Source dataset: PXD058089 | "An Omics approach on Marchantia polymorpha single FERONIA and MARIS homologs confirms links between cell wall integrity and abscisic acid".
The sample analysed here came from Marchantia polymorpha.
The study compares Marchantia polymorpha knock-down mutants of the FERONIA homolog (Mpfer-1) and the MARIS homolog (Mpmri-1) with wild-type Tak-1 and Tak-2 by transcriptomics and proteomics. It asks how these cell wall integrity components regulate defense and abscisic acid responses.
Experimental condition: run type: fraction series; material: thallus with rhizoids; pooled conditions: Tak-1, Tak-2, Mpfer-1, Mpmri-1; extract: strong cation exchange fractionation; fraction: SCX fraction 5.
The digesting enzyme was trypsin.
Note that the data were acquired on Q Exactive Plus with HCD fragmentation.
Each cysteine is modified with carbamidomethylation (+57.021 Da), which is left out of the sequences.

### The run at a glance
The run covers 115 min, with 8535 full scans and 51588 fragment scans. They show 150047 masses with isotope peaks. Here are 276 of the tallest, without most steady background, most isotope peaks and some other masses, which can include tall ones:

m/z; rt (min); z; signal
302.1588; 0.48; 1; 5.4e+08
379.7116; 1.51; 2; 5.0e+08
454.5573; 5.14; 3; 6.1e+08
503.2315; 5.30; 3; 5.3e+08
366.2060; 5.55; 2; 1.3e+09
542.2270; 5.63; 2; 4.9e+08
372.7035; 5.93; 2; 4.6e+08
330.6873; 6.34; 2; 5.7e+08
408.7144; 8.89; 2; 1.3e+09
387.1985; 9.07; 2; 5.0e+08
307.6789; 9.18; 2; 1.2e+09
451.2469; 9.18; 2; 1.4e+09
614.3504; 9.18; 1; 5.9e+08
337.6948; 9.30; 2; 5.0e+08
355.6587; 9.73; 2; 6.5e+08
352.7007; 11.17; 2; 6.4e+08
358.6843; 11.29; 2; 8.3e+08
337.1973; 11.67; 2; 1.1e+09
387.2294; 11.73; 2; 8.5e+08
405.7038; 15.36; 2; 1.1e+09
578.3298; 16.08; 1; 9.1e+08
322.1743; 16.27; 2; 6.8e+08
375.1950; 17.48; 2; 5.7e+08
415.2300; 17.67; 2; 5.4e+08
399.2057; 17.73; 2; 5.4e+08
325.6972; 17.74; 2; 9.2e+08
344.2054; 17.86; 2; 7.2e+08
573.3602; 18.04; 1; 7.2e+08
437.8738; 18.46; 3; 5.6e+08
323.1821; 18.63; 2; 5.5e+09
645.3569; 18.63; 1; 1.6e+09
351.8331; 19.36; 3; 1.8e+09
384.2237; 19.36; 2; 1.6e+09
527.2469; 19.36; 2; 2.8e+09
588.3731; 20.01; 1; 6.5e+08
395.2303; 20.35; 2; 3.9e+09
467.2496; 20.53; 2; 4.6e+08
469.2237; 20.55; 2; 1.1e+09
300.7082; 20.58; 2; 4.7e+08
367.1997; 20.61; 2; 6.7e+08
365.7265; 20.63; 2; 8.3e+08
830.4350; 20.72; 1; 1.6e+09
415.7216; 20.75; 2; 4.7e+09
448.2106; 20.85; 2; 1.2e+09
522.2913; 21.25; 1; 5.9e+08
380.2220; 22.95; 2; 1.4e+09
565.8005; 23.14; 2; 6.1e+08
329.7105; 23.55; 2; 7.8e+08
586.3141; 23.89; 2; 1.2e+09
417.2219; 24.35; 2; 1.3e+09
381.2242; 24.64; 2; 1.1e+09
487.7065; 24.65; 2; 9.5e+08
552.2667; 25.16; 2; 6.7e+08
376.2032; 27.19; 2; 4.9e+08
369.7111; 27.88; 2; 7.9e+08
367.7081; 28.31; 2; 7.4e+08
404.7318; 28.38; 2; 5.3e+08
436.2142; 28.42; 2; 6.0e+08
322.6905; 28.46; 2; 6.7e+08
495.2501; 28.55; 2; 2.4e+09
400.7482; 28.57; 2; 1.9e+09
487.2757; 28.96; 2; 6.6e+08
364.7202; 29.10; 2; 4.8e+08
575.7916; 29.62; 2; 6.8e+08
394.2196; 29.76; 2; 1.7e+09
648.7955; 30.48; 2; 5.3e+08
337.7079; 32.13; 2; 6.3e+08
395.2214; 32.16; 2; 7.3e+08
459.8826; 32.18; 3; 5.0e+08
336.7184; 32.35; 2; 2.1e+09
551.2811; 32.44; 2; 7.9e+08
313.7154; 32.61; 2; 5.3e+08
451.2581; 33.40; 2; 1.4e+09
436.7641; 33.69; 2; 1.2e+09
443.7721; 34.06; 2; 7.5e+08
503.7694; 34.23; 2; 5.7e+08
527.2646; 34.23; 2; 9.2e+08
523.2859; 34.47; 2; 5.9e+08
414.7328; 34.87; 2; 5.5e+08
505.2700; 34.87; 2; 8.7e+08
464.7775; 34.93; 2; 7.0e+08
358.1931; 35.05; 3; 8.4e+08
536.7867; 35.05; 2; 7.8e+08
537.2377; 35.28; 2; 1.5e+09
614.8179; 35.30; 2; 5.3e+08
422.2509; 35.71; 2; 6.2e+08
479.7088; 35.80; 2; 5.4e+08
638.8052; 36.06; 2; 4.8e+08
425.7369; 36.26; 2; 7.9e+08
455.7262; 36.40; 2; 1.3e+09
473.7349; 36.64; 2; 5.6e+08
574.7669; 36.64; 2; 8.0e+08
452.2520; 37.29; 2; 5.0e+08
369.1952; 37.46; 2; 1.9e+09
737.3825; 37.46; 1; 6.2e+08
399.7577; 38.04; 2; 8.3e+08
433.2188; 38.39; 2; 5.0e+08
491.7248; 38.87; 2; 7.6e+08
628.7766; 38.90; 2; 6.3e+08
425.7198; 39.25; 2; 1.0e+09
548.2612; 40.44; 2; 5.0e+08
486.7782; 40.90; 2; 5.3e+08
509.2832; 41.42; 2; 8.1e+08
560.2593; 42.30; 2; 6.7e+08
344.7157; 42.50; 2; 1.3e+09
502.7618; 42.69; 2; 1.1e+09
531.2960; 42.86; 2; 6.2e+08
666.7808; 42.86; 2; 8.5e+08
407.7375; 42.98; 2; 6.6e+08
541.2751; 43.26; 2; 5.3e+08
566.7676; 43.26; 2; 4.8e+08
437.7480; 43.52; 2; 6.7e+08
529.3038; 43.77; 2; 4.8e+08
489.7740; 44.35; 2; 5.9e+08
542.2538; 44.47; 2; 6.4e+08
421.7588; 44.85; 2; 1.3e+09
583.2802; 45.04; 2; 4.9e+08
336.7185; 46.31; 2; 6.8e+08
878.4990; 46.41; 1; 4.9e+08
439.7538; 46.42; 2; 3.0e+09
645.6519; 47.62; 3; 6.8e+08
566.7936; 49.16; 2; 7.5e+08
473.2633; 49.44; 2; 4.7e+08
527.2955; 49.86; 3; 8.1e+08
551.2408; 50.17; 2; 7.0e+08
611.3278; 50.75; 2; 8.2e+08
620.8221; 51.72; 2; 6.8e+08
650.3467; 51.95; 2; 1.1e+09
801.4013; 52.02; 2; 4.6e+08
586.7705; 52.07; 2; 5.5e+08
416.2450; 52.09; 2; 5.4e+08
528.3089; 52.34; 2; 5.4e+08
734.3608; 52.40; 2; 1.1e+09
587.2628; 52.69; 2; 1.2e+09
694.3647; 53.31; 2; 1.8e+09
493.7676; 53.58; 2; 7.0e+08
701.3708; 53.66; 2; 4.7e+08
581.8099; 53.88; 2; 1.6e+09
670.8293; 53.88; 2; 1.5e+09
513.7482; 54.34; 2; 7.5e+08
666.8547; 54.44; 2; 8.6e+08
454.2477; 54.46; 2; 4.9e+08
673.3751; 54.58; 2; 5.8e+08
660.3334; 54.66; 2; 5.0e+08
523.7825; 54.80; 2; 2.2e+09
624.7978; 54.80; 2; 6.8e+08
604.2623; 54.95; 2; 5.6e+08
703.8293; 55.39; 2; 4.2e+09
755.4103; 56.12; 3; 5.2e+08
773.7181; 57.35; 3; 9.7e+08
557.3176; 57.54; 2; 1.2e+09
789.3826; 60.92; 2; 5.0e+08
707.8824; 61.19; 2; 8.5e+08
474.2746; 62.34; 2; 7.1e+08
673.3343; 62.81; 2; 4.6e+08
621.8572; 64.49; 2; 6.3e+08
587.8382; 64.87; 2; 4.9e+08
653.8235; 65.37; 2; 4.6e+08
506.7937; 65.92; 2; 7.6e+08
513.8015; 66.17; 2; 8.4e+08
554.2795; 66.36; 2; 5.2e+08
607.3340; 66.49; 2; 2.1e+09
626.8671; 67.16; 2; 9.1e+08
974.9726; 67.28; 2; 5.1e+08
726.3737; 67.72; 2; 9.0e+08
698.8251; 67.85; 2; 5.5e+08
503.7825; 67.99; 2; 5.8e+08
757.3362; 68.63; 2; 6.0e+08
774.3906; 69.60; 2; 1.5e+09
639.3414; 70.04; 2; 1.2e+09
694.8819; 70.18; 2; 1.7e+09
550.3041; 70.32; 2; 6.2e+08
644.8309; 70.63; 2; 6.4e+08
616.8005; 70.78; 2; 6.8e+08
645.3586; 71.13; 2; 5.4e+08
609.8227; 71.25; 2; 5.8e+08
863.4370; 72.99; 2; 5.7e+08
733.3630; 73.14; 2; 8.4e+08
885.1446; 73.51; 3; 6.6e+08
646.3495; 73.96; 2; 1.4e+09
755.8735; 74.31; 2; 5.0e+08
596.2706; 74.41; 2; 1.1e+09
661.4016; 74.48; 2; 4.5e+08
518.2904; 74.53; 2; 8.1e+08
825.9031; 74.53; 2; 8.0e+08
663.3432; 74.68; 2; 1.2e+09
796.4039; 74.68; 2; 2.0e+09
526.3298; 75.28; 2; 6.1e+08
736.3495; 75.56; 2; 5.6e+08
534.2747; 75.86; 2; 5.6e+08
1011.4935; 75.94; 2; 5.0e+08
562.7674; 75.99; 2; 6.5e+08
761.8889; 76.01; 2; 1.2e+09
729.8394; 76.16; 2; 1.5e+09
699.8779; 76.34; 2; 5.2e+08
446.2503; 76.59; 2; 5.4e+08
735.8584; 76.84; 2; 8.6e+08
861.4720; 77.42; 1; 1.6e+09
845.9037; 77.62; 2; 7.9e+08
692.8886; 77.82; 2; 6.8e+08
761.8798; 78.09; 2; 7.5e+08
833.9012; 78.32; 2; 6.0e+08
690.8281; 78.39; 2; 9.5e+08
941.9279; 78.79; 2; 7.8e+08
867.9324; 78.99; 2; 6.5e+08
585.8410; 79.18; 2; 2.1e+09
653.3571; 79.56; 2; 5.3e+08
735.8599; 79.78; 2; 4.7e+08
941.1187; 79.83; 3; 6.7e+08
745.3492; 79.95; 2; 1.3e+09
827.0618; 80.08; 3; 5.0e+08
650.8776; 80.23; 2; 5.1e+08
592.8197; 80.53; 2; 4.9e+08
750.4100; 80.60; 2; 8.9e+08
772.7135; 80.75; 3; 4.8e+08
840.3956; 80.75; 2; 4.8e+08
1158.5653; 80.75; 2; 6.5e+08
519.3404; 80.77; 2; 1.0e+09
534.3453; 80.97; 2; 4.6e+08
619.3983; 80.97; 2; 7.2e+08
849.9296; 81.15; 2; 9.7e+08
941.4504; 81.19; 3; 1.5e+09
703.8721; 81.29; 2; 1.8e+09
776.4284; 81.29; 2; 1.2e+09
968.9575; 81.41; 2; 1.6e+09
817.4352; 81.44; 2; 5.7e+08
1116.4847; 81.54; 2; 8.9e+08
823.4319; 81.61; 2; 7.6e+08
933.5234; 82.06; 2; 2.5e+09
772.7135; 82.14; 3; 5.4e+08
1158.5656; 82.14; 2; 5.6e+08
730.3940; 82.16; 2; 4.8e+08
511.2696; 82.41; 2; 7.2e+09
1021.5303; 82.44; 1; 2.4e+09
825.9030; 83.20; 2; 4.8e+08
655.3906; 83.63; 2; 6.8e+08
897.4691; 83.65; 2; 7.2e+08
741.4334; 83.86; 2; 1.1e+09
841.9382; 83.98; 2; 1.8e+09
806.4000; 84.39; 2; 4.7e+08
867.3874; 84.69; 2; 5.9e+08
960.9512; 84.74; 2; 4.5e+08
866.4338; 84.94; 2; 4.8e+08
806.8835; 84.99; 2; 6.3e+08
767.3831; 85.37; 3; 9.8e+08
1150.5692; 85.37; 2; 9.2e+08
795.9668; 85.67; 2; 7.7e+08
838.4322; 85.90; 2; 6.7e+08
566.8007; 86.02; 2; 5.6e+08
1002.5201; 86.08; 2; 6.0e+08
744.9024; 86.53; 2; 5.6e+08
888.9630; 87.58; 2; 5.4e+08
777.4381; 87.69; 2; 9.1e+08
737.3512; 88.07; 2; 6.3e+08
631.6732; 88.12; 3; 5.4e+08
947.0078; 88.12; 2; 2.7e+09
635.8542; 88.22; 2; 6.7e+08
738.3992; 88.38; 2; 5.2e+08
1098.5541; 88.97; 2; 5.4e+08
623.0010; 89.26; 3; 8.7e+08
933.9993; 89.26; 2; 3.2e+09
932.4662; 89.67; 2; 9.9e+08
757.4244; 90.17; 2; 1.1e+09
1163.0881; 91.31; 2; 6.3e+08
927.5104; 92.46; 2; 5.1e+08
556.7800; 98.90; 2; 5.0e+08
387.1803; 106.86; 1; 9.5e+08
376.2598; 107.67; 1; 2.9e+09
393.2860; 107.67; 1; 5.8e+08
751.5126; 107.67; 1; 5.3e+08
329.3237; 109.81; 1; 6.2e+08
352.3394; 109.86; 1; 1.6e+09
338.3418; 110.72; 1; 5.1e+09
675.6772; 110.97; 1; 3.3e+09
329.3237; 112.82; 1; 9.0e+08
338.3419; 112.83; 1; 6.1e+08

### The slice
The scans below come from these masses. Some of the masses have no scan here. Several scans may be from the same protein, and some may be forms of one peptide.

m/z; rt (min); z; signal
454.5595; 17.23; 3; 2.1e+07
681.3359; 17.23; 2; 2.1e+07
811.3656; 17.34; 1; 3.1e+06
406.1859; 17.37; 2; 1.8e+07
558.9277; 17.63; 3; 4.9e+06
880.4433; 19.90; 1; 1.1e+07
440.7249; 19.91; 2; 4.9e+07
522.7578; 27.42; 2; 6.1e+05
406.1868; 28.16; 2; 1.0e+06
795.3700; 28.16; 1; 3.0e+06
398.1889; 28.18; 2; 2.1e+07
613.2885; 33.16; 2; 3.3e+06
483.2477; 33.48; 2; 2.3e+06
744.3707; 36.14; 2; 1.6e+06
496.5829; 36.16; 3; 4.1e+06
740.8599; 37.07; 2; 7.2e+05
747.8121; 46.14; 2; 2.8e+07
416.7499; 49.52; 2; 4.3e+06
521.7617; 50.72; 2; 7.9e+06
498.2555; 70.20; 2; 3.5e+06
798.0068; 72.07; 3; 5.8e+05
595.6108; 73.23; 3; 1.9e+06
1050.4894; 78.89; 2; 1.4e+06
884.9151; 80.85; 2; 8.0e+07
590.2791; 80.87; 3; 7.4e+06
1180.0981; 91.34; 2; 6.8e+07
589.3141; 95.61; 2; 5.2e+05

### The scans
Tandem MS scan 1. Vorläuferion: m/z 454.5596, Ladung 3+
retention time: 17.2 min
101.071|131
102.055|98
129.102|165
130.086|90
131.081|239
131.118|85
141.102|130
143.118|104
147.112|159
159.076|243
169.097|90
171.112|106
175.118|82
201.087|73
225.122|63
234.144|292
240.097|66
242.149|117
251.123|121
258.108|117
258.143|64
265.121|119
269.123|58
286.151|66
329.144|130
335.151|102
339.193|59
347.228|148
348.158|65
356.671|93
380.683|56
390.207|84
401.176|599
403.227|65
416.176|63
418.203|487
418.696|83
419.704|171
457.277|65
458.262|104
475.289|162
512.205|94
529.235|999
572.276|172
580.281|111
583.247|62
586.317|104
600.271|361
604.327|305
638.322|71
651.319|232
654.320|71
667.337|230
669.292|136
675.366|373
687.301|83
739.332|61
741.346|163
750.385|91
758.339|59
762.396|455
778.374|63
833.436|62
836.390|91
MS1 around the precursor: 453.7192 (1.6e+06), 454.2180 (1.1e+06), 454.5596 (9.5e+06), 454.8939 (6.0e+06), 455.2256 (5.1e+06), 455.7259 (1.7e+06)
What each peak is: 147.112 y(1), 234.144 y(2), 347.228 y(3), 475.289 y(4), 604.327 y(5), 675.366 y(6), 762.396 y(7), 833.436 y(8), 286.151 b(2), 401.176 b(3), 529.235 b(4), 265.121 b(4)(2+), 600.271 b(5), 687.301 b(6), 758.339 b(7), 129.102 y(1)-18, 130.086 y(1)-17, 457.277 y(4)-18, 458.262 y(4)-17, 586.317 y(5)-18, 269.123 b(2)-17, 512.205 b(4)-17, 583.247 b(5)-17, 669.292 b(6)-18, 335.151 b(6)-18(2+), 572.276 a(5), 131.081 AS-28 internal, 159.076 AS internal, 201.087 AE internal, 240.097 EQ-18 internal, 242.149 QL internal, 258.108 EQ internal, 329.144 AEQ internal, 416.176 SAEQ internal, 101.071 imm(Q), 102.055 imm(E)
Match: REDQASAEQLSK (firm, 99%)
Source protein: Uncharacterized protein (AXG93_2278s1080, A0A176WG27)

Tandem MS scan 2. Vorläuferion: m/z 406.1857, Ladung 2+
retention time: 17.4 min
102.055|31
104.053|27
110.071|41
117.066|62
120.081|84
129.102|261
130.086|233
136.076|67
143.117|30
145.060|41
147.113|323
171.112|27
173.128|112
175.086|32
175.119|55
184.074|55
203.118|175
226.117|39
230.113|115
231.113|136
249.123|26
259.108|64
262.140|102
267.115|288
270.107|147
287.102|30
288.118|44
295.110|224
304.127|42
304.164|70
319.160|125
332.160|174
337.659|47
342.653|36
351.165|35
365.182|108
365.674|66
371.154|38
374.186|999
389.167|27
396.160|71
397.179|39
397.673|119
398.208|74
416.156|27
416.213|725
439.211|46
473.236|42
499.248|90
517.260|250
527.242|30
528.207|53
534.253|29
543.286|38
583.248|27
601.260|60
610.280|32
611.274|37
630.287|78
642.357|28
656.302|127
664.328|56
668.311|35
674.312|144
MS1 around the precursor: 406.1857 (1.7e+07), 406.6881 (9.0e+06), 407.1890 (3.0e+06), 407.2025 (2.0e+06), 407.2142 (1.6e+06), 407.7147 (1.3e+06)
What each peak is: 147.113 y(1), 262.140 y(2), 319.160 y(3), 416.213 y(4), 517.260 y(5), 664.328 y(6), 295.110 b(2), 396.160 b(3), 129.102 y(1)-18, 130.086 y(1)-17, 499.248 y(5)-18, 231.113 b(2)-64, 332.160 b(3)-64, 601.260 b(6)-64, 267.115 a(2), 374.186 parent-64(2+), 397.179 parent-18(2+), 397.673 parent-17(2+), 249.123 FT internal, 270.107 PGD internal, 371.154 TPGD internal, 104.053 imm(M), 120.081 imm(F)
Match: M(+15.99)FTPGDK (firm, 99%)
Source protein: Uncharacterized protein (AXG93_2278s1080, A0A176WG27)

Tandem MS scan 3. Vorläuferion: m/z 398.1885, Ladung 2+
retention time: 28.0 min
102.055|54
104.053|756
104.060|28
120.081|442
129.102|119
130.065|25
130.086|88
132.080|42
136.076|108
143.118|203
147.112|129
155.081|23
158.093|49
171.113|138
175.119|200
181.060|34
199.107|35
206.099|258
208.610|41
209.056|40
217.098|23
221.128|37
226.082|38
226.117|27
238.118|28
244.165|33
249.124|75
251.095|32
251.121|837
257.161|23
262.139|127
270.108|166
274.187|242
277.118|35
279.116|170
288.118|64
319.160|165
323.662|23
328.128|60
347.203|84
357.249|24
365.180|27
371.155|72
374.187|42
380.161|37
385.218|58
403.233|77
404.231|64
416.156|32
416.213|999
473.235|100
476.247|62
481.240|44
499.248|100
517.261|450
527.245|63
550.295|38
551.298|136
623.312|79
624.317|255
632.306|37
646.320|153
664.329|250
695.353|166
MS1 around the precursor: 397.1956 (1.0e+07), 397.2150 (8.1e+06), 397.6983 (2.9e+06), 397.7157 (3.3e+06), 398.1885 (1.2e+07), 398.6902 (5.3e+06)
Relative to scan 2, this peptide measures about 15.99 Da lighter. The peaks in common include scan 2's y(1), y(2), y(3), y(4), y(5) and y(6). Moved by the same mass: scan 2's b(2) to 279.116, b(3) to 380.161.
What each peak is: 147.112 y(1), 262.139 y(2), 319.160 y(3), 416.213 y(4), 208.610 y(4)(2+), 517.261 y(5), 664.329 y(6), 279.116 b(2), 380.161 b(3), 129.102 y(1)-18, 130.086 y(1)-17, 499.248 y(5)-18, 646.320 y(6)-18, 323.662 y(6)-18(2+), 251.121 a(2), 155.081 PG internal, 171.113 TP-28 internal, 199.107 TP internal, 221.128 FT-28 internal, 249.124 FT internal, 270.108 PGD internal, 371.155 TPGD internal, 104.053 imm(M), 120.081 imm(F)
Match: MFTPGDK (firm, 99%)
Source protein: Uncharacterized protein (AXG93_2278s1080, A0A176WG27)

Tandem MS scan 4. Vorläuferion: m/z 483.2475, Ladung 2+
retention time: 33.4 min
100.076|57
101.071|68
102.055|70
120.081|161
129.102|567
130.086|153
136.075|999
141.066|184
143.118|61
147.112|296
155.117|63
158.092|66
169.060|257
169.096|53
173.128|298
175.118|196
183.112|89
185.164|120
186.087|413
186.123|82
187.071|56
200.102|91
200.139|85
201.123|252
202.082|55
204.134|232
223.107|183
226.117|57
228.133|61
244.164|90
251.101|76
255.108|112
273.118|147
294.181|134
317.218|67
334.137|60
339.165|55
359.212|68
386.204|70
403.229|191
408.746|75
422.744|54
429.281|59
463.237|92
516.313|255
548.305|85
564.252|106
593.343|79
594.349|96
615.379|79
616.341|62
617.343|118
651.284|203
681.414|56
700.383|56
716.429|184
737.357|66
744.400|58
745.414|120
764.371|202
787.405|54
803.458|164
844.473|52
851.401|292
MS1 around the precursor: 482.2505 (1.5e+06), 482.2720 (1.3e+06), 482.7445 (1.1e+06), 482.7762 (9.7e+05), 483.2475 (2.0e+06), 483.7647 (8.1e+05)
What each peak is: 175.118 y(1), 564.252 y(5), 651.284 y(6), 764.371 y(7), 851.401 y(8), 201.123 b(2), 158.092 y(1)-17, 183.112 b(2)-18, 173.128 a(2)
Match: ISLSSCAAR isolated at M+1 (good, 85%)

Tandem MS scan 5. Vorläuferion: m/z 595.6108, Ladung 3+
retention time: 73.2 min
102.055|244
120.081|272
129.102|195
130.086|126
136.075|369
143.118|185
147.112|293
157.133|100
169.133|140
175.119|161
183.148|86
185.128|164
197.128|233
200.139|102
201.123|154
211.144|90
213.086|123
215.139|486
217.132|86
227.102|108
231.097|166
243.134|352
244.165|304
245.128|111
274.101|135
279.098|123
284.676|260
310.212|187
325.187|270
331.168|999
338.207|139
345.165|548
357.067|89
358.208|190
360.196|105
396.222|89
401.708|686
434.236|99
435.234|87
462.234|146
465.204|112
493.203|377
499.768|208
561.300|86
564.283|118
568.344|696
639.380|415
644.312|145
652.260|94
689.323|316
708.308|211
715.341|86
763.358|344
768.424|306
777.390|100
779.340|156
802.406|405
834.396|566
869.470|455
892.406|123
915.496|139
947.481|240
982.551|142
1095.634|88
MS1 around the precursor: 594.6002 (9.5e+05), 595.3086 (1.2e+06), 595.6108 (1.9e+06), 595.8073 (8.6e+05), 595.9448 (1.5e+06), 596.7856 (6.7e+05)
What each peak is: 147.112 y(1), 777.390 y(7), 279.098 b(2), 652.260 b(5), 129.102 y(1)-18, 130.086 y(1)-17, 102.055 imm(E), 120.081 imm(F), 136.075 imm(Y)
Match: YDEPFINENAM(+15.99)NAIK (good, 90%)
Source protein: Uncharacterized protein (AXG93_2278s1080, A0A176WG27)
Probable co-eluting peptide: ELIASDVWEK (2+, m/z 595.31): 243.134 b(2), 462.234 y(3), 561.300 y(4), 763.358 y(6), 834.396 y(7), 947.481 y(8)

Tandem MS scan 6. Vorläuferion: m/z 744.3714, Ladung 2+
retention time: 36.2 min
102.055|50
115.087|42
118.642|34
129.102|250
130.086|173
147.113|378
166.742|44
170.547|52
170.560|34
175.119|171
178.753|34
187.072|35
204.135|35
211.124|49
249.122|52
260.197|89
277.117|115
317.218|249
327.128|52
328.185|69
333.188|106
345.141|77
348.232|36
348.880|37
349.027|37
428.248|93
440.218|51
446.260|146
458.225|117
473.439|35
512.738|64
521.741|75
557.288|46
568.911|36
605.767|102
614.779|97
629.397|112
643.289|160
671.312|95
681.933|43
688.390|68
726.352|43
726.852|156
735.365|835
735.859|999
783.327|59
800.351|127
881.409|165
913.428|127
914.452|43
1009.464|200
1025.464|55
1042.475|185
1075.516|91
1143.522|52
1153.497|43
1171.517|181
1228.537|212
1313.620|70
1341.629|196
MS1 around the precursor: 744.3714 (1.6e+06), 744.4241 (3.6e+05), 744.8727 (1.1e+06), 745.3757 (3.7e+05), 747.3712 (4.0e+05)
What each peak is: 147.113 y(1), 260.197 y(2), 317.218 y(3), 446.260 y(4), 688.390 y(6), 1075.516 y(9), 671.312 b(5), 800.351 b(6), 913.428 b(7), 1042.475 b(8), 521.741 b(8)(2+), 1171.517 b(9), 1228.537 b(10), 614.779 b(10)(2+), 1341.629 b(11), 129.102 y(1)-18, 130.086 y(1)-17, 428.248 y(4)-18, 557.288 y(5)-18, 783.327 b(6)-17, 1025.464 b(8)-17, 512.738 b(8)-18(2+), 1153.497 b(9)-18, 605.767 b(10)-18(2+), 1143.522 a(9), 735.365 parent-18(2+), 735.859 parent-17(2+), 187.072 EG internal, 102.055 imm(E)
Match: QQREEELEEGLK (firm, 99%)
Source protein: Uncharacterized protein (AXG93_2278s1080, A0A176WG27)

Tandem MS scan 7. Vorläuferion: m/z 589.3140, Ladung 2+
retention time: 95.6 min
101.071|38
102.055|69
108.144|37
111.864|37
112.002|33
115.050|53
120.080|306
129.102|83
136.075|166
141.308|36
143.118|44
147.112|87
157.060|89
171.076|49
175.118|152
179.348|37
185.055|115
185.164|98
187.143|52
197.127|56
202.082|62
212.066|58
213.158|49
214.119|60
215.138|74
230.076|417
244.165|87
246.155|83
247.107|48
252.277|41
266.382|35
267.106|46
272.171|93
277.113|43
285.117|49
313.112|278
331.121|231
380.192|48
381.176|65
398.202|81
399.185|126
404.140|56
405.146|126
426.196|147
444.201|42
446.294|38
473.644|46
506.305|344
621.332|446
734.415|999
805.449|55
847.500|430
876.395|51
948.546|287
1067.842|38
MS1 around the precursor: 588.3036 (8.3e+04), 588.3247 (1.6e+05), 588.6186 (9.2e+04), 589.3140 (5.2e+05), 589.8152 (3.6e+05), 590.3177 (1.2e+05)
What each peak is: 175.118 y(1), 246.155 y(2), 506.305 y(4), 621.332 y(5), 734.415 y(6), 847.500 y(7), 948.546 y(8), 230.076 b(2), 331.121 b(3), 444.201 b(4), 212.066 b(2)-18, 313.112 b(3)-18, 426.196 b(4)-18, 202.082 a(2), 187.143 TL-28 internal, 197.127 TL-18 internal, 215.138 TL internal, 120.080 imm(F)
Match: N(+0.98)NTLLDFLAR (tentative, 60%) / NN(+0.98)TLLDFLAR (tentative, 40%)
The fragments leave the site open.
Source protein: DNA-directed RNA polymerase subunit beta' (rpoC1, P06273)

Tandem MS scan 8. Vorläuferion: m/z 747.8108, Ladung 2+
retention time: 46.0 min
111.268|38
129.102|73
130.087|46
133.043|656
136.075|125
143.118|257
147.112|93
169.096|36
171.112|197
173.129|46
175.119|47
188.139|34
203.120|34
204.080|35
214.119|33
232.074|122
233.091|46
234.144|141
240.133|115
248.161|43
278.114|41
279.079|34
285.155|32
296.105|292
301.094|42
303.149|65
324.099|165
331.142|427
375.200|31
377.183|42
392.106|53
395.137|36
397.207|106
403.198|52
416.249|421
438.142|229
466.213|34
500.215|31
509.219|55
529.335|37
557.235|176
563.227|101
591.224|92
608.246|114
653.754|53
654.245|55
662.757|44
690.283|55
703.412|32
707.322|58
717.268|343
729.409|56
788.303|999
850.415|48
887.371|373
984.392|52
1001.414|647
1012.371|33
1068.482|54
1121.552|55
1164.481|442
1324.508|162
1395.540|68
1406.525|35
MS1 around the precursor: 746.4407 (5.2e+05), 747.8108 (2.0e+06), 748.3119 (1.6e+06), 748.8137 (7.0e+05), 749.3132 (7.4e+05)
What each peak is: 147.112 y(1), 234.144 y(2), 397.207 y(3), 557.235 y(4), 717.268 y(5), 788.303 y(6), 887.371 y(7), 1001.414 y(8), 1164.481 y(9), 1324.508 y(10), 662.757 y(10)(2+), 1395.540 y(11), 171.112 b(2), 331.142 b(3), 608.246 b(5), 707.322 b(6), 129.102 y(1)-18, 130.087 y(1)-17, 984.392 y(8)-17, 653.754 y(10)-18(2+), 654.245 y(10)-17(2+), 591.224 b(5)-17, 690.283 b(6)-17, 143.118 a(2), 303.149 a(3), 204.080 AC-28 internal, 214.119 NV internal, 232.074 AC internal, 278.114 YN internal, 285.155 NVA internal, 296.105 CY-28 internal, 324.099 CY internal, 377.183 YNV internal, 392.106 ACC internal, 395.137 ACY internal, 438.142 CYN internal, 133.043 imm(C(cam)), 136.075 imm(Y)
Match: VACYNVACCYSK (firm, 99%)
Source protein: Uncharacterized protein (AXG93_2278s1080, A0A176WG27)

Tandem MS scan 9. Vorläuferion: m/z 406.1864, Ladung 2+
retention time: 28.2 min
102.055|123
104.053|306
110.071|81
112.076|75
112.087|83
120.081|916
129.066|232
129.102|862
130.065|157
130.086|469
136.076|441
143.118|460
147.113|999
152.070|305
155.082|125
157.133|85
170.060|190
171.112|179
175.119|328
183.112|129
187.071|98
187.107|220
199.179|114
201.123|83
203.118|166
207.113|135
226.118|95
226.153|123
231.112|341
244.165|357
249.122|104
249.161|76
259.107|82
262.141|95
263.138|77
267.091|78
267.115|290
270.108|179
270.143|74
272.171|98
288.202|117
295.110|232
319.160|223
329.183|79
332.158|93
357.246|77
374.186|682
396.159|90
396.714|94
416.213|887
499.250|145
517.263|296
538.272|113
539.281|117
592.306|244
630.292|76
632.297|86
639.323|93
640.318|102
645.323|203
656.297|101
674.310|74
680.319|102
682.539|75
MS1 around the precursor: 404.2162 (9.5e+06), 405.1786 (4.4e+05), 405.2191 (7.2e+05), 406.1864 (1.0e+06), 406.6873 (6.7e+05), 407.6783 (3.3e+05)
Same precursor as scan 2, but 11 min later. Shared peaks include scan 2's b(2), b(3), y(1), y(2), y(3), y(4) and y(5).
What each peak is: 147.113 y(1), 262.141 y(2), 319.160 y(3), 416.213 y(4), 517.263 y(5), 295.110 b(2), 396.159 b(3), 129.102 y(1)-18, 130.086 y(1)-17, 499.250 y(5)-18, 231.112 b(2)-64, 332.158 b(3)-64, 267.115 a(2), 374.186 parent-64(2+), 270.108 PGD internal, 104.053 imm(M), 120.081 imm(F)
Match: M(+15.99)FTPGDK (firm, 99%)
Source protein: Uncharacterized protein (AXG93_2278s1080, A0A176WG27)

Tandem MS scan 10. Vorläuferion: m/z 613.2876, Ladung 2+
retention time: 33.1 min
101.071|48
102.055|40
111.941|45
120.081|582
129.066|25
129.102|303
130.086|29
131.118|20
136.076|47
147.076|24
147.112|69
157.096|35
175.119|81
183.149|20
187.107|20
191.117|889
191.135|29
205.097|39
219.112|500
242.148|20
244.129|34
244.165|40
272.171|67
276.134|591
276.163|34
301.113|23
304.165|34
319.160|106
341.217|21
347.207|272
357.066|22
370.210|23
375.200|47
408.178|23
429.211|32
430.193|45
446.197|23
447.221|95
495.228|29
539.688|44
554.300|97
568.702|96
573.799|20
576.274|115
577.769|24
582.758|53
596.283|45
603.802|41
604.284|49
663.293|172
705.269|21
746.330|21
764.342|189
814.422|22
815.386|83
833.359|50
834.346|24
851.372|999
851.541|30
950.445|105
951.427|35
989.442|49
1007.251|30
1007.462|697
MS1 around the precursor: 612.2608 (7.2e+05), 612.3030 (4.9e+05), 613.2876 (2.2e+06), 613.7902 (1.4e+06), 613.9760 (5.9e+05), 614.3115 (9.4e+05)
What each peak is: 147.112 y(1), 319.160 y(3), 447.221 y(4), 663.293 y(6), 764.342 y(7), 851.372 y(8), 950.445 y(9), 1007.462 y(10), 577.769 y(11)(2+), 219.112 b(2), 276.134 b(3), 375.200 b(4), 129.102 y(1)-18, 130.086 y(1)-17, 244.129 y(2)-18, 429.211 y(4)-18, 430.193 y(4)-17, 746.330 y(7)-18, 833.359 y(8)-18, 834.346 y(8)-17, 989.442 y(10)-18, 495.228 y(10)-18(2+), 191.117 a(2), 347.207 a(4), 604.284 parent-18(2+), 157.096 GV internal, 187.107 VS internal, 205.097 FG internal, 301.113 QGD internal, 304.165 FGV internal, 101.071 imm(Q), 102.055 imm(E), 120.081 imm(F)
Match: AFGVSTSEQGDK (firm, 99%)
Source protein: Tify domain-containing protein (Mp_1g04410, A0AAF6ALG0)

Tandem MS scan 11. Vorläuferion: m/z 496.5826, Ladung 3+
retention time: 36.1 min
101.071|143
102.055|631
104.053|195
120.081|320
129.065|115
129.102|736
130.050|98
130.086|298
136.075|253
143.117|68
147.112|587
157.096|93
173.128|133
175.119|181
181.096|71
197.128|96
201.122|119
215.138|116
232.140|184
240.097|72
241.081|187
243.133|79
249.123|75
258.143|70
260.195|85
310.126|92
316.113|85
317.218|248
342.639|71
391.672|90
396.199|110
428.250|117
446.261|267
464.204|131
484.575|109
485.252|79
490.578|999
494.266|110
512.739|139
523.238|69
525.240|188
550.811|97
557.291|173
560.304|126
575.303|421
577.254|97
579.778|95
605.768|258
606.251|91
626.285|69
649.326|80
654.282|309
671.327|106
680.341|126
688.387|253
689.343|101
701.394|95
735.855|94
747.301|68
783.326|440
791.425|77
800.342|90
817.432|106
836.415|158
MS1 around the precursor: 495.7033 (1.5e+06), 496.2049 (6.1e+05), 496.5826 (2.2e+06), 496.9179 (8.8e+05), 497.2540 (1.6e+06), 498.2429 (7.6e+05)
Same neutral mass as scan 6, at another charge and at about the same time. Shared peaks include that scan's y(1), y(2), y(3), y(4) and y(6).
What each peak is: 147.112 y(1), 260.195 y(2), 317.218 y(3), 446.261 y(4), 575.303 y(5), 688.387 y(6), 817.432 y(7), 680.341 y(11)(2+), 129.102 y(1)-18, 130.086 y(1)-17, 428.250 y(4)-18, 557.291 y(5)-18, 240.097 b(2)-17, 396.199 b(3)-17, 525.240 b(4)-17, 654.282 b(5)-17, 783.326 b(6)-17, 391.672 b(6)-18(2+), 512.739 b(8)-18(2+), 577.254 b(9)-18(2+), 605.768 b(10)-18(2+), 101.071 a(1), 490.578 parent-18(3+), 215.138 EL-28 internal, 243.133 EL internal, 316.113 EEG internal, 102.055 imm(E)
Match: QQREEELEEGLK (firm, 99%)
Source protein: Uncharacterized protein (AXG93_2278s1080, A0A176WG27)

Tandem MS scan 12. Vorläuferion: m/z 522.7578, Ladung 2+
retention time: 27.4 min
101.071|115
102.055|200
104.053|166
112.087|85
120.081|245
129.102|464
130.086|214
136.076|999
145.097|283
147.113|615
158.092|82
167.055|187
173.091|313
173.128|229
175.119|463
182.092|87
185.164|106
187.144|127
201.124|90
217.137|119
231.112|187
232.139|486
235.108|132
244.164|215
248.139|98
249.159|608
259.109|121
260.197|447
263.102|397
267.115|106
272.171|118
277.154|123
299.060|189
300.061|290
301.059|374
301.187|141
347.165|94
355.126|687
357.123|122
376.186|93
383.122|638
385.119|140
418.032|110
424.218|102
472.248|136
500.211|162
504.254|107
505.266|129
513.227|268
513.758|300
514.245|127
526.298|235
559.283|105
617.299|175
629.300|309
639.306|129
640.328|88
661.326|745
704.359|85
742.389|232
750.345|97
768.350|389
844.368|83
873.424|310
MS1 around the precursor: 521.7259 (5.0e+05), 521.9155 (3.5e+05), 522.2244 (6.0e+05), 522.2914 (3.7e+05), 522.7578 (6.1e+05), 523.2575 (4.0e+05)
What each peak is: 147.113 y(1), 424.218 y(4), 639.306 y(7), 768.350 y(8), 277.154 b(2), 129.102 y(1)-18, 130.086 y(1)-17, 750.345 y(8)-18, 249.159 a(2), 102.055 imm(E), 136.076 imm(Y)
Match: YIESGAYGGK (tentative, 55%)
Source protein: H(+)-exporting diphosphatase (AXG93_104s1020, A0A176WSG5), if the peptide is right

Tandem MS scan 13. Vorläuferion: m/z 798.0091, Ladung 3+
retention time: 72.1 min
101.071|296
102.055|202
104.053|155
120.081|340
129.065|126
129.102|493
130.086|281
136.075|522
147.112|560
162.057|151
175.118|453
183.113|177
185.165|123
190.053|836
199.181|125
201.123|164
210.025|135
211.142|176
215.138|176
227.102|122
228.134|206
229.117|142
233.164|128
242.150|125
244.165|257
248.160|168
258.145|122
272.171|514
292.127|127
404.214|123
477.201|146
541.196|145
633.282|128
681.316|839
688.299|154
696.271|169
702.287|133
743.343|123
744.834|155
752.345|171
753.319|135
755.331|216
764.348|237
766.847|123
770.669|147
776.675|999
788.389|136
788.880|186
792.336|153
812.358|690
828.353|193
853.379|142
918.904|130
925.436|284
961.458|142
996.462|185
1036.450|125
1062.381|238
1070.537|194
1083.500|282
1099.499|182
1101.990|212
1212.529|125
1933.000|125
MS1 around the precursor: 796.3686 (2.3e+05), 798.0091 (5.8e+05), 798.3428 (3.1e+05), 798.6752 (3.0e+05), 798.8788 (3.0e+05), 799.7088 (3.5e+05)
What each peak is: 147.112 y(1), 404.214 y(3), 681.316 y(6), 812.358 y(7), 925.436 y(8), 996.462 y(9), 1083.500 y(10), 1101.990 y(19)(2+), 190.053 b(1), 541.196 b(8)(2+), 129.102 y(1)-18, 130.086 y(1)-17, 258.145 y(2)-18, 162.057 a(1), 776.675 parent-64(3+), 792.336 parent-17(3+), 101.071 imm(Q), 102.055 imm(E), 104.053 imm(M), 136.075 imm(Y)
Match: (+42.01)-M(+15.99)M(+15.99)DDDRKDVESAIMGGYQEK (good, 90%)
Source protein: H(+)-exporting diphosphatase (AXG93_104s1020, A0A176WSG5)

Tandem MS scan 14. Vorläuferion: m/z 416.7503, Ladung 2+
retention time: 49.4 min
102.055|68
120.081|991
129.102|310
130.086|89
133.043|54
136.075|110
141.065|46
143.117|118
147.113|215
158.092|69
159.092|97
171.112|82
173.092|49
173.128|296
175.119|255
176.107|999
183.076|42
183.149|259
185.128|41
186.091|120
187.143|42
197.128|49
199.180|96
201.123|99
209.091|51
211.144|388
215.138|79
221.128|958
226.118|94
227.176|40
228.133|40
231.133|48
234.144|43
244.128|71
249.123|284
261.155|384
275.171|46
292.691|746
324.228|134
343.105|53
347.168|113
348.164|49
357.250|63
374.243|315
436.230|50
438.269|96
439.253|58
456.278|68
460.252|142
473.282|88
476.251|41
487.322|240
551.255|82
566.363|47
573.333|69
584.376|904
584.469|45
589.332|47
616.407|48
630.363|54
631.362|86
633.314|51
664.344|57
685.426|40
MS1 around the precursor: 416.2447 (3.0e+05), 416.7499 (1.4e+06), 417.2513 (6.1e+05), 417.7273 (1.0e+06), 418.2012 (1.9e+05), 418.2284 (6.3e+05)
What each peak is: 147.113 y(1), 261.155 y(2), 374.243 y(3), 487.322 y(4), 584.376 y(5), 292.691 y(5)(2+), 685.426 y(6), 249.123 b(2), 129.102 y(1)-18, 130.086 y(1)-17, 244.128 y(2)-17, 221.128 a(2), 183.149 PL-28 internal, 199.180 LL-28 internal, 211.144 PL internal, 227.176 LL internal, 228.133 LN internal, 324.228 PLL internal, 438.269 PLLN internal, 120.081 imm(F)
Match: FTPLLNK (firm, 99%)
Source protein: Uncharacterized protein (AXG93_2278s1080, A0A176WG27)

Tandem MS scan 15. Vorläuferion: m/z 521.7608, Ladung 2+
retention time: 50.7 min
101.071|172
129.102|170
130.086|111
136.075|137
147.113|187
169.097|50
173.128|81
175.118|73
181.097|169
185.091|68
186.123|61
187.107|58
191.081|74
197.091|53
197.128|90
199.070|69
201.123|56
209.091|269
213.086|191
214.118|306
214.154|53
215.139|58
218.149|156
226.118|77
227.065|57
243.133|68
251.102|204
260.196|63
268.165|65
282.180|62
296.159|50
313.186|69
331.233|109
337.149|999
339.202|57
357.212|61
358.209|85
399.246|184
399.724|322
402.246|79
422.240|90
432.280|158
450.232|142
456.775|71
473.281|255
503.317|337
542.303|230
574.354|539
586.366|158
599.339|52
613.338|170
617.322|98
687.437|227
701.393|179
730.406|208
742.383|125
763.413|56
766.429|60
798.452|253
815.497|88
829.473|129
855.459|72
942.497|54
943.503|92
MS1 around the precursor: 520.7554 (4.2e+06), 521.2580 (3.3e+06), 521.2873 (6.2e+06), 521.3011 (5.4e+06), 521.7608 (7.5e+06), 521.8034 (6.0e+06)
What each peak is: 175.118 y(1), 402.246 y(3), 473.281 y(4), 586.366 y(5), 701.393 y(6), 798.452 y(7), 399.724 y(7)(2+), 227.065 b(2)-18
Match: EDPDLANLR (good, 90%)
Source protein: Uncharacterized protein (AXG93_2278s1080, A0A176WG27)
Probable co-eluting peptide: EPQLAATLAK (2+, m/z 521.30): 147.113 y(1), 218.149 y(2), 331.233 y(3), 432.280 y(4), 503.317 y(5), 574.354 y(6), 687.437 y(7), 815.497 y(8)

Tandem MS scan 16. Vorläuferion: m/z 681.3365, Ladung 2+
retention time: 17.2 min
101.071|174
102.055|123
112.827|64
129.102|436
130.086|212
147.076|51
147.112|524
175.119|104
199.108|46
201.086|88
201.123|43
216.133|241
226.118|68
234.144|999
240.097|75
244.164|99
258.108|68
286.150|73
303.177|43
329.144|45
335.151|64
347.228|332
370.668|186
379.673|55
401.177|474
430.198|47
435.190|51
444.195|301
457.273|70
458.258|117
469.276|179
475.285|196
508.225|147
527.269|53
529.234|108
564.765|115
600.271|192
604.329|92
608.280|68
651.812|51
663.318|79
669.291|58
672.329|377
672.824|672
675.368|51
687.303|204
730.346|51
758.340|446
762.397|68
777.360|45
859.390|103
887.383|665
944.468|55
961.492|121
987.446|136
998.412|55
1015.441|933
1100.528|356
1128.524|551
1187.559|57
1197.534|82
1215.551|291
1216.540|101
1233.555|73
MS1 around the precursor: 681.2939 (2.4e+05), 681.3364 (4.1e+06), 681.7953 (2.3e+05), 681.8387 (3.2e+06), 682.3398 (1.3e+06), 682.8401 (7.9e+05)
Same neutral mass as scan 1, at another charge and at about the same time. Shared peaks include scan 1's b(7), y(1), y(2), y(3), y(4), y(5), y(6) and y(7).
What each peak is: 147.112 y(1), 234.144 y(2), 347.228 y(3), 475.285 y(4), 604.329 y(5), 675.368 y(6), 762.397 y(7), 961.492 y(9), 286.150 b(2), 401.177 b(3), 529.234 b(4), 600.271 b(5), 687.303 b(6), 758.340 b(7), 379.673 b(7)(2+), 887.383 b(8), 444.195 b(8)(2+), 1015.441 b(9), 508.225 b(9)(2+), 1128.524 b(10), 564.765 b(10)(2+), 1215.551 b(11), 608.280 b(11)(2+), 129.102 y(1)-18, 130.086 y(1)-17, 216.133 y(2)-18, 457.273 y(4)-18, 458.258 y(4)-17, 944.468 y(9)-17, 1187.559 y(11)-18, 669.291 b(6)-18, 335.151 b(6)-18(2+), 370.668 b(7)-18(2+), 435.190 b(8)-18(2+), 998.412 b(9)-17, 730.346 a(7), 859.390 a(8), 987.446 a(9), 1100.528 a(10), 672.329 parent-18(2+), 672.824 parent-17(2+), 201.086 AE internal, 201.123 LS internal, 240.097 EQ-18 internal, 258.108 EQ internal, 329.144 AEQ internal, 101.071 imm(Q), 102.055 imm(E)
Match: REDQASAEQLSK (firm, 99%)
Source protein: Uncharacterized protein (AXG93_2278s1080, A0A176WG27)

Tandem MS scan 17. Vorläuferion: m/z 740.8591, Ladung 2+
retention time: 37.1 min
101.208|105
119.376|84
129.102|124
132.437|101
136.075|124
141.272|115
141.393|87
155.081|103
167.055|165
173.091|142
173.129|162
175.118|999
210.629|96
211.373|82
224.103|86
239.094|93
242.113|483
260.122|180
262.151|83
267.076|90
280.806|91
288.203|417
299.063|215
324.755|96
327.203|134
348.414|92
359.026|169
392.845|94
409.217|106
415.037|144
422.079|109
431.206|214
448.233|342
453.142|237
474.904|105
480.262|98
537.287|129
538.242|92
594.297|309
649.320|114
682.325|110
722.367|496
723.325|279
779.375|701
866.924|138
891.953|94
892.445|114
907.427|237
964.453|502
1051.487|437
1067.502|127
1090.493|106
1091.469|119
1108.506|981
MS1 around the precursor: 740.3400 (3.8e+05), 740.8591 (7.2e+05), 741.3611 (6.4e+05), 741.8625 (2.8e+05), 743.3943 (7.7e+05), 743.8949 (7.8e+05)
What each peak is: 175.118 y(1), 262.151 y(2), 409.217 y(3), 480.262 y(4), 594.297 y(6), 779.375 y(8), 907.427 y(9), 964.453 y(10), 1051.487 y(11), 1108.506 y(12), 173.091 b(2), 260.122 b(3), 1090.493 y(12)-18, 1091.469 y(12)-17, 155.081 b(2)-18, 242.113 b(3)-18
Match: ATSLGSGQGQGGAFSR (firm, 99%)
Source protein: Tify domain-containing protein (Mp_1g04410, A0AAF6ALG0)

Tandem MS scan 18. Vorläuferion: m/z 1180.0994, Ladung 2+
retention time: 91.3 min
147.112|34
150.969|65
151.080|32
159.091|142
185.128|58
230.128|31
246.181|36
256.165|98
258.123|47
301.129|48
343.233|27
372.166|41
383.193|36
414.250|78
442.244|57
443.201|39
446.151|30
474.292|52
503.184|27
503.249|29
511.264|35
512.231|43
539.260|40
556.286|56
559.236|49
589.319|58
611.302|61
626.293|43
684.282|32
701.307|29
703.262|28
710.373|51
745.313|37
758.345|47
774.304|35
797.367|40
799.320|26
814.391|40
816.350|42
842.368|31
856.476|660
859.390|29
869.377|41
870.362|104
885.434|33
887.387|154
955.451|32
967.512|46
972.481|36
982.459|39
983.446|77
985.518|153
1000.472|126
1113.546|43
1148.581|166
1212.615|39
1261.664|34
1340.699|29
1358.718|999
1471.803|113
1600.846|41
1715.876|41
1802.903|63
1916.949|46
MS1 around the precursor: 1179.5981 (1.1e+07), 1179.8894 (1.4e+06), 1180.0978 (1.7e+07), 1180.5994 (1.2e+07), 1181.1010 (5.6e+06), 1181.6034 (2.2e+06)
What each peak is: -
Match: unknown

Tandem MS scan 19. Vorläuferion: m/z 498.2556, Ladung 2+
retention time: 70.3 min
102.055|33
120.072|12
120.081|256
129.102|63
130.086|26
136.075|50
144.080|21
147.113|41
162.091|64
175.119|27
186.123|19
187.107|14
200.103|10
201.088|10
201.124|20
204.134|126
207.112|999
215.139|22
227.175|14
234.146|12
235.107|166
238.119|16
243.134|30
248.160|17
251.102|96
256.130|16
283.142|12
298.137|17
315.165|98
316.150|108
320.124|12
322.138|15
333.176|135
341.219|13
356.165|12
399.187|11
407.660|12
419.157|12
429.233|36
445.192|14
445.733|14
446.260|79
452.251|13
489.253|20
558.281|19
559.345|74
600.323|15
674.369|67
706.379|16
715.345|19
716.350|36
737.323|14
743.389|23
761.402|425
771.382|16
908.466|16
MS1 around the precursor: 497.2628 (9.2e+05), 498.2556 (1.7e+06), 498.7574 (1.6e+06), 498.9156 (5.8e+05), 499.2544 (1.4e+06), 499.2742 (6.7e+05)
What each peak is: 147.113 y(1), 204.134 y(2), 333.176 y(3), 446.260 y(4), 559.345 y(5), 674.369 y(6), 761.402 y(7), 908.466 y(8), 235.107 b(2), 322.138 b(3), 129.102 y(1)-18, 130.086 y(1)-17, 186.123 y(2)-18, 187.107 y(2)-17, 315.165 y(3)-18, 316.150 y(3)-17, 429.233 y(4)-17, 743.389 y(7)-18, 445.733 y(8)-18(2+), 419.157 b(4)-18, 207.112 a(2), 489.253 parent-18(2+), 215.139 IE-28 internal, 227.175 LI internal, 243.134 IE internal, 102.055 imm(E), 120.081 imm(F)
Match: SFSDLIEGK (firm, 99%)
Source protein: DNA-directed RNA polymerase subunit beta' (rpoC1, P06273)

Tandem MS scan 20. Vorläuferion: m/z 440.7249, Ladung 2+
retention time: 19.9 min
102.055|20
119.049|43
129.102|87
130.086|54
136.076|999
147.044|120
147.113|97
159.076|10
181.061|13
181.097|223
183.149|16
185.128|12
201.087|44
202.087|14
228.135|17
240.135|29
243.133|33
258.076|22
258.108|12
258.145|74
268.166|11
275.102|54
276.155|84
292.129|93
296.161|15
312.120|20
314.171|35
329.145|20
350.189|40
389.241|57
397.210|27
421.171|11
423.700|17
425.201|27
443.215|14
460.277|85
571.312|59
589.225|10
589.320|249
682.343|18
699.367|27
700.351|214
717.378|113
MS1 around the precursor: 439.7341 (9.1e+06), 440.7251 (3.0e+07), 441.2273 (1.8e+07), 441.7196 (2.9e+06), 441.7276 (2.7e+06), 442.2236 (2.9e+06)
What each peak is: 147.113 y(1), 276.155 y(2), 389.241 y(3), 460.277 y(4), 589.320 y(5), 717.378 y(6), 292.129 b(2), 421.171 b(3), 129.102 y(1)-18, 130.086 y(1)-17, 258.145 y(2)-18, 571.312 y(5)-18, 699.367 y(6)-18, 700.351 y(6)-17, 350.189 y(6)-18(2+), 275.102 b(2)-17, 185.128 AL internal, 201.087 EA internal, 243.133 LE internal, 258.108 QE internal, 296.161 EAL-18 internal, 314.171 EAL internal, 329.145 QEA internal, 443.215 EALE internal, 102.055 imm(E), 136.076 imm(Y)
Match: YQEALEK (firm, 98%)
Source protein: Uncharacterized protein (AXG93_2278s1080, A0A176WG27)

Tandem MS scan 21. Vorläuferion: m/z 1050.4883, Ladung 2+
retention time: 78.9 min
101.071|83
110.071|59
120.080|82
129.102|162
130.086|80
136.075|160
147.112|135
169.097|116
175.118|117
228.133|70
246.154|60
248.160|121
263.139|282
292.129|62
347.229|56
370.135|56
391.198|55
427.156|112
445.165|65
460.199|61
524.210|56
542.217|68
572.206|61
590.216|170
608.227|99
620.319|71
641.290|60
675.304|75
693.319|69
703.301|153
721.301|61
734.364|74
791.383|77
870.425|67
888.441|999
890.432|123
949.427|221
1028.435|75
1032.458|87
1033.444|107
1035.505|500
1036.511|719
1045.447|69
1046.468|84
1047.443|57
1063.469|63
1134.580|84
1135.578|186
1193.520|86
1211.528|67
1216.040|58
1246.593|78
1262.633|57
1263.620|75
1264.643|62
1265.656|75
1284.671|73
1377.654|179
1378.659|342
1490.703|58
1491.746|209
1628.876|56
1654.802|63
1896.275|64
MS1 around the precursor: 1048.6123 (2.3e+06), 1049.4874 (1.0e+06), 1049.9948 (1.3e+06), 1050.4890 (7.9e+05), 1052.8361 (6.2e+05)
What each peak is: 147.112 y(1), 248.160 y(2), 347.229 y(3), 734.364 y(7), 791.383 y(8), 888.441 y(9), 1035.505 y(10), 1134.580 y(11), 1262.633 y(12), 1377.654 y(13), 445.165 b(6), 608.227 b(7), 721.301 b(8), 1063.469 b(11), 129.102 y(1)-18, 130.086 y(1)-17, 870.425 y(9)-18, 427.156 b(6)-18, 590.216 b(7)-18, 703.301 b(8)-18, 1045.447 b(11)-18, 1193.520 b(12)-17, 693.319 a(8), 228.133 QV internal, 542.217 PGSNAD internal, 101.071 imm(Q), 120.080 imm(F), 136.075 imm(Y), 1036.511 y(10) M+1, 1135.578 y(11) M+1, 1378.659 y(13) M+1
Match: GGDGGTYIDQVFPGSNADVTK isolated at M+2 (fair, 65%) / GGDGGTYIDQ(+0.98)VFPGSNADVTK isolated at M+1 (speculative, 30%)
Deamidation and a 13C precursor both add about 1 Da.
Source protein: Uncharacterized protein (AXG93_2278s1080, A0A176WG27)

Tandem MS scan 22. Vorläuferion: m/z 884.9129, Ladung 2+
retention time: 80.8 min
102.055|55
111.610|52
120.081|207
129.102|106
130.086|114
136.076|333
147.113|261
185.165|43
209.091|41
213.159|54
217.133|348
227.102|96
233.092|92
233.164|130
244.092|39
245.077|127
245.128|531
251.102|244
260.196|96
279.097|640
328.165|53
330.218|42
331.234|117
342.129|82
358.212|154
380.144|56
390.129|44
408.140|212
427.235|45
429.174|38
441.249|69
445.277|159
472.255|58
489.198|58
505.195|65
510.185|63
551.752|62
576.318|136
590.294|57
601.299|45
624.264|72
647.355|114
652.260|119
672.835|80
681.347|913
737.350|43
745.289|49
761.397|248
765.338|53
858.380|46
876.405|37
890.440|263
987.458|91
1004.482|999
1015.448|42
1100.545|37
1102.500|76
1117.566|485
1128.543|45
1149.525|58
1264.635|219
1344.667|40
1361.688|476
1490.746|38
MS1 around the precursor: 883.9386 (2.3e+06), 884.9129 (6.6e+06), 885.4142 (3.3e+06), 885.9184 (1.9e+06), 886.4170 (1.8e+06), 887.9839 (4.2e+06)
Against scan 5, the neutral mass is about 16.00 Da lighter. The peaks in common include scan 5's b(2), b(5) and y(1). Shifted by that mass: scan 5's y(7) to 761.397.
What each peak is: 147.113 y(1), 260.196 y(2), 331.234 y(3), 445.277 y(4), 576.318 y(5), 647.355 y(6), 761.397 y(7), 890.440 y(8), 1004.482 y(9), 1117.566 y(10), 1264.635 y(11), 1361.688 y(12), 681.347 y(12)(2+), 279.097 b(2), 408.140 b(3), 505.195 b(4), 652.260 b(5), 765.338 b(6), 129.102 y(1)-18, 130.086 y(1)-17, 987.458 y(9)-17, 1100.545 y(10)-17, 1344.667 y(12)-17, 672.835 y(12)-17(2+), 737.350 y(13)-17(2+), 390.129 b(3)-18, 251.102 a(2), 380.144 a(3), 624.264 a(5), 876.405 parent-17(2+), 209.091 EP-18 internal, 217.133 PF-28 internal, 227.102 EP internal, 244.092 NE internal, 245.077 DE internal, 245.128 PF internal, 342.129 DEP internal, 358.212 PFI internal, 429.174 NENA internal, 472.255 PFIN internal, 489.198 DEPF internal, 601.299 PFINE internal, 102.055 imm(E), 120.081 imm(F), 136.076 imm(Y)
Match: YDEPFINENAMNAIK (firm, 99%)
Source protein: Uncharacterized protein (AXG93_2278s1080, A0A176WG27)

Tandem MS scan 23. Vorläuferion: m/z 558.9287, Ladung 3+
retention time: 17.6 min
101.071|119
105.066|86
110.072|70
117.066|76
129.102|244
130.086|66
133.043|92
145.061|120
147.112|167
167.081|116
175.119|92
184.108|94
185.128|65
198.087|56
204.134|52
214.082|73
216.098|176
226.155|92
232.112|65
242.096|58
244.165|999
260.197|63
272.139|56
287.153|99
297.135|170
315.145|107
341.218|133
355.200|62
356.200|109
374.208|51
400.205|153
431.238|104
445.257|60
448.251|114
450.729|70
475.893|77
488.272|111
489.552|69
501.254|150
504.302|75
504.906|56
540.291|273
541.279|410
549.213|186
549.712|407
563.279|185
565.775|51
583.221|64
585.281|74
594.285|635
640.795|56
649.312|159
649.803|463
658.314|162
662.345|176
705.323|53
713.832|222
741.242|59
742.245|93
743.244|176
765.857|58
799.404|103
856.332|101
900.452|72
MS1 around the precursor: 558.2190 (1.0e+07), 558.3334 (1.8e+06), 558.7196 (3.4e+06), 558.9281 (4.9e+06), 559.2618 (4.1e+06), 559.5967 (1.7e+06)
What each peak is: 175.119 y(1), 448.251 y(4), 563.279 y(5), 662.345 y(6), 799.404 y(7), 400.205 y(7)(2+), 900.452 y(8), 450.729 y(8)(2+), 501.254 y(9)(2+), 565.775 y(10)(2+), 594.285 y(11)(2+), 658.314 y(12)(2+), 765.857 y(14)(2+), 145.061 b(2), 585.281 y(11)-18(2+), 649.312 y(12)-18(2+), 649.803 y(12)-17(2+), 713.832 y(13)-17(2+), 214.082 b(3)-18, 117.066 a(2), 101.071 imm(Q), 110.072 imm(H)
Match: GSSQQGETTHVDSVSR (firm, 99%)
Source protein: Tify domain-containing protein (Mp_1g04410, A0AAF6ALG0)

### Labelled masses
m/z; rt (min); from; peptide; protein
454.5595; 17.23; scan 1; REDQASAEQLSK; Uncharacterized protein (A0A176WG27)
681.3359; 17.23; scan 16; REDQASAEQLSK; Uncharacterized protein (A0A176WG27)
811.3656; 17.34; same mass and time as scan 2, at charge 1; M(+15.99)FTPGDK; Uncharacterized protein (A0A176WG27)
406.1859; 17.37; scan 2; M(+15.99)FTPGDK; Uncharacterized protein (A0A176WG27)
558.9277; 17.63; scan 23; GSSQQGETTHVDSVSR; Tify domain-containing protein (A0AAF6ALG0)
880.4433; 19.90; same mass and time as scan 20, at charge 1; YQEALEK; Uncharacterized protein (A0A176WG27)
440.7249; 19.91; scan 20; YQEALEK; Uncharacterized protein (A0A176WG27)
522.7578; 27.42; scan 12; YIESGAYGGK (uncertain); H(+)-exporting diphosphatase (A0A176WSG5), if the peptide is right
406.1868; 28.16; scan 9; M(+15.99)FTPGDK; Uncharacterized protein (A0A176WG27)
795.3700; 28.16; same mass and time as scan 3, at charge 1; MFTPGDK; Uncharacterized protein (A0A176WG27)
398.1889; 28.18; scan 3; MFTPGDK; Uncharacterized protein (A0A176WG27)
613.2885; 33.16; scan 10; AFGVSTSEQGDK; Tify domain-containing protein (A0AAF6ALG0)
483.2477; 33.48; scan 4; ISLSSCAAR isolated at M+1; -
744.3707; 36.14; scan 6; QQREEELEEGLK; Uncharacterized protein (A0A176WG27)
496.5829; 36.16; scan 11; QQREEELEEGLK; Uncharacterized protein (A0A176WG27)
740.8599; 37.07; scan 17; ATSLGSGQGQGGAFSR; Tify domain-containing protein (A0AAF6ALG0)
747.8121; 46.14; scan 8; VACYNVACCYSK; Uncharacterized protein (A0A176WG27)
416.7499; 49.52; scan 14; FTPLLNK; Uncharacterized protein (A0A176WG27)
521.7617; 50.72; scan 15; EDPDLANLR; Uncharacterized protein (A0A176WG27)
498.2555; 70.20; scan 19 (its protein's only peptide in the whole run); SFSDLIEGK; rpoC1 (rests on one peptide)
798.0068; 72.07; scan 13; (+42.01)-M(+15.99)M(+15.99)DDDRKDVESAIMGGYQEK; H(+)-exporting diphosphatase (A0A176WSG5)
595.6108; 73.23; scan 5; YDEPFINENAM(+15.99)NAIK; Uncharacterized protein (A0A176WG27)
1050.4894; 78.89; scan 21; GGDGGTYIDQVFPGSNADVTK isolated at M+2 (uncertain); Uncharacterized protein (A0A176WG27)
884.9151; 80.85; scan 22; YDEPFINENAMNAIK; Uncharacterized protein (A0A176WG27)
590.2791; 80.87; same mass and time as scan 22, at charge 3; YDEPFINENAMNAIK; Uncharacterized protein (A0A176WG27)
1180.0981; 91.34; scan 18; not assigned; -
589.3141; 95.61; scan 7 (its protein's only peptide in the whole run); N(+0.98)NTLLDFLAR (site uncertain); rpoC1 (rests on one peptide)

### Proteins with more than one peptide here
- Scans 1, 2, 3, 5, 6, 8, 9, 11, 14, 15, 16, 20, 21 and 22: 9 peptides of Uncharacterized protein (AXG93_2278s1080, A0A176WG27). These scans cover residues 101-128, 171-182, 209-220, 227-233, 249-260, 287-295 and 300-321 of its 330 residues.
- Scans 7 and 19: 2 peptides of DNA-directed RNA polymerase subunit beta' (rpoC1, P06273). These scans cover residues 303-312 and 355-363 of its 684 residues.
- Scans 10, 17 and 23: 3 peptides of Tify domain-containing protein (Mp_1g04410, A0AAF6ALG0). These scans cover residues 609-620, 803-818 and 920-935 of its 1070 residues.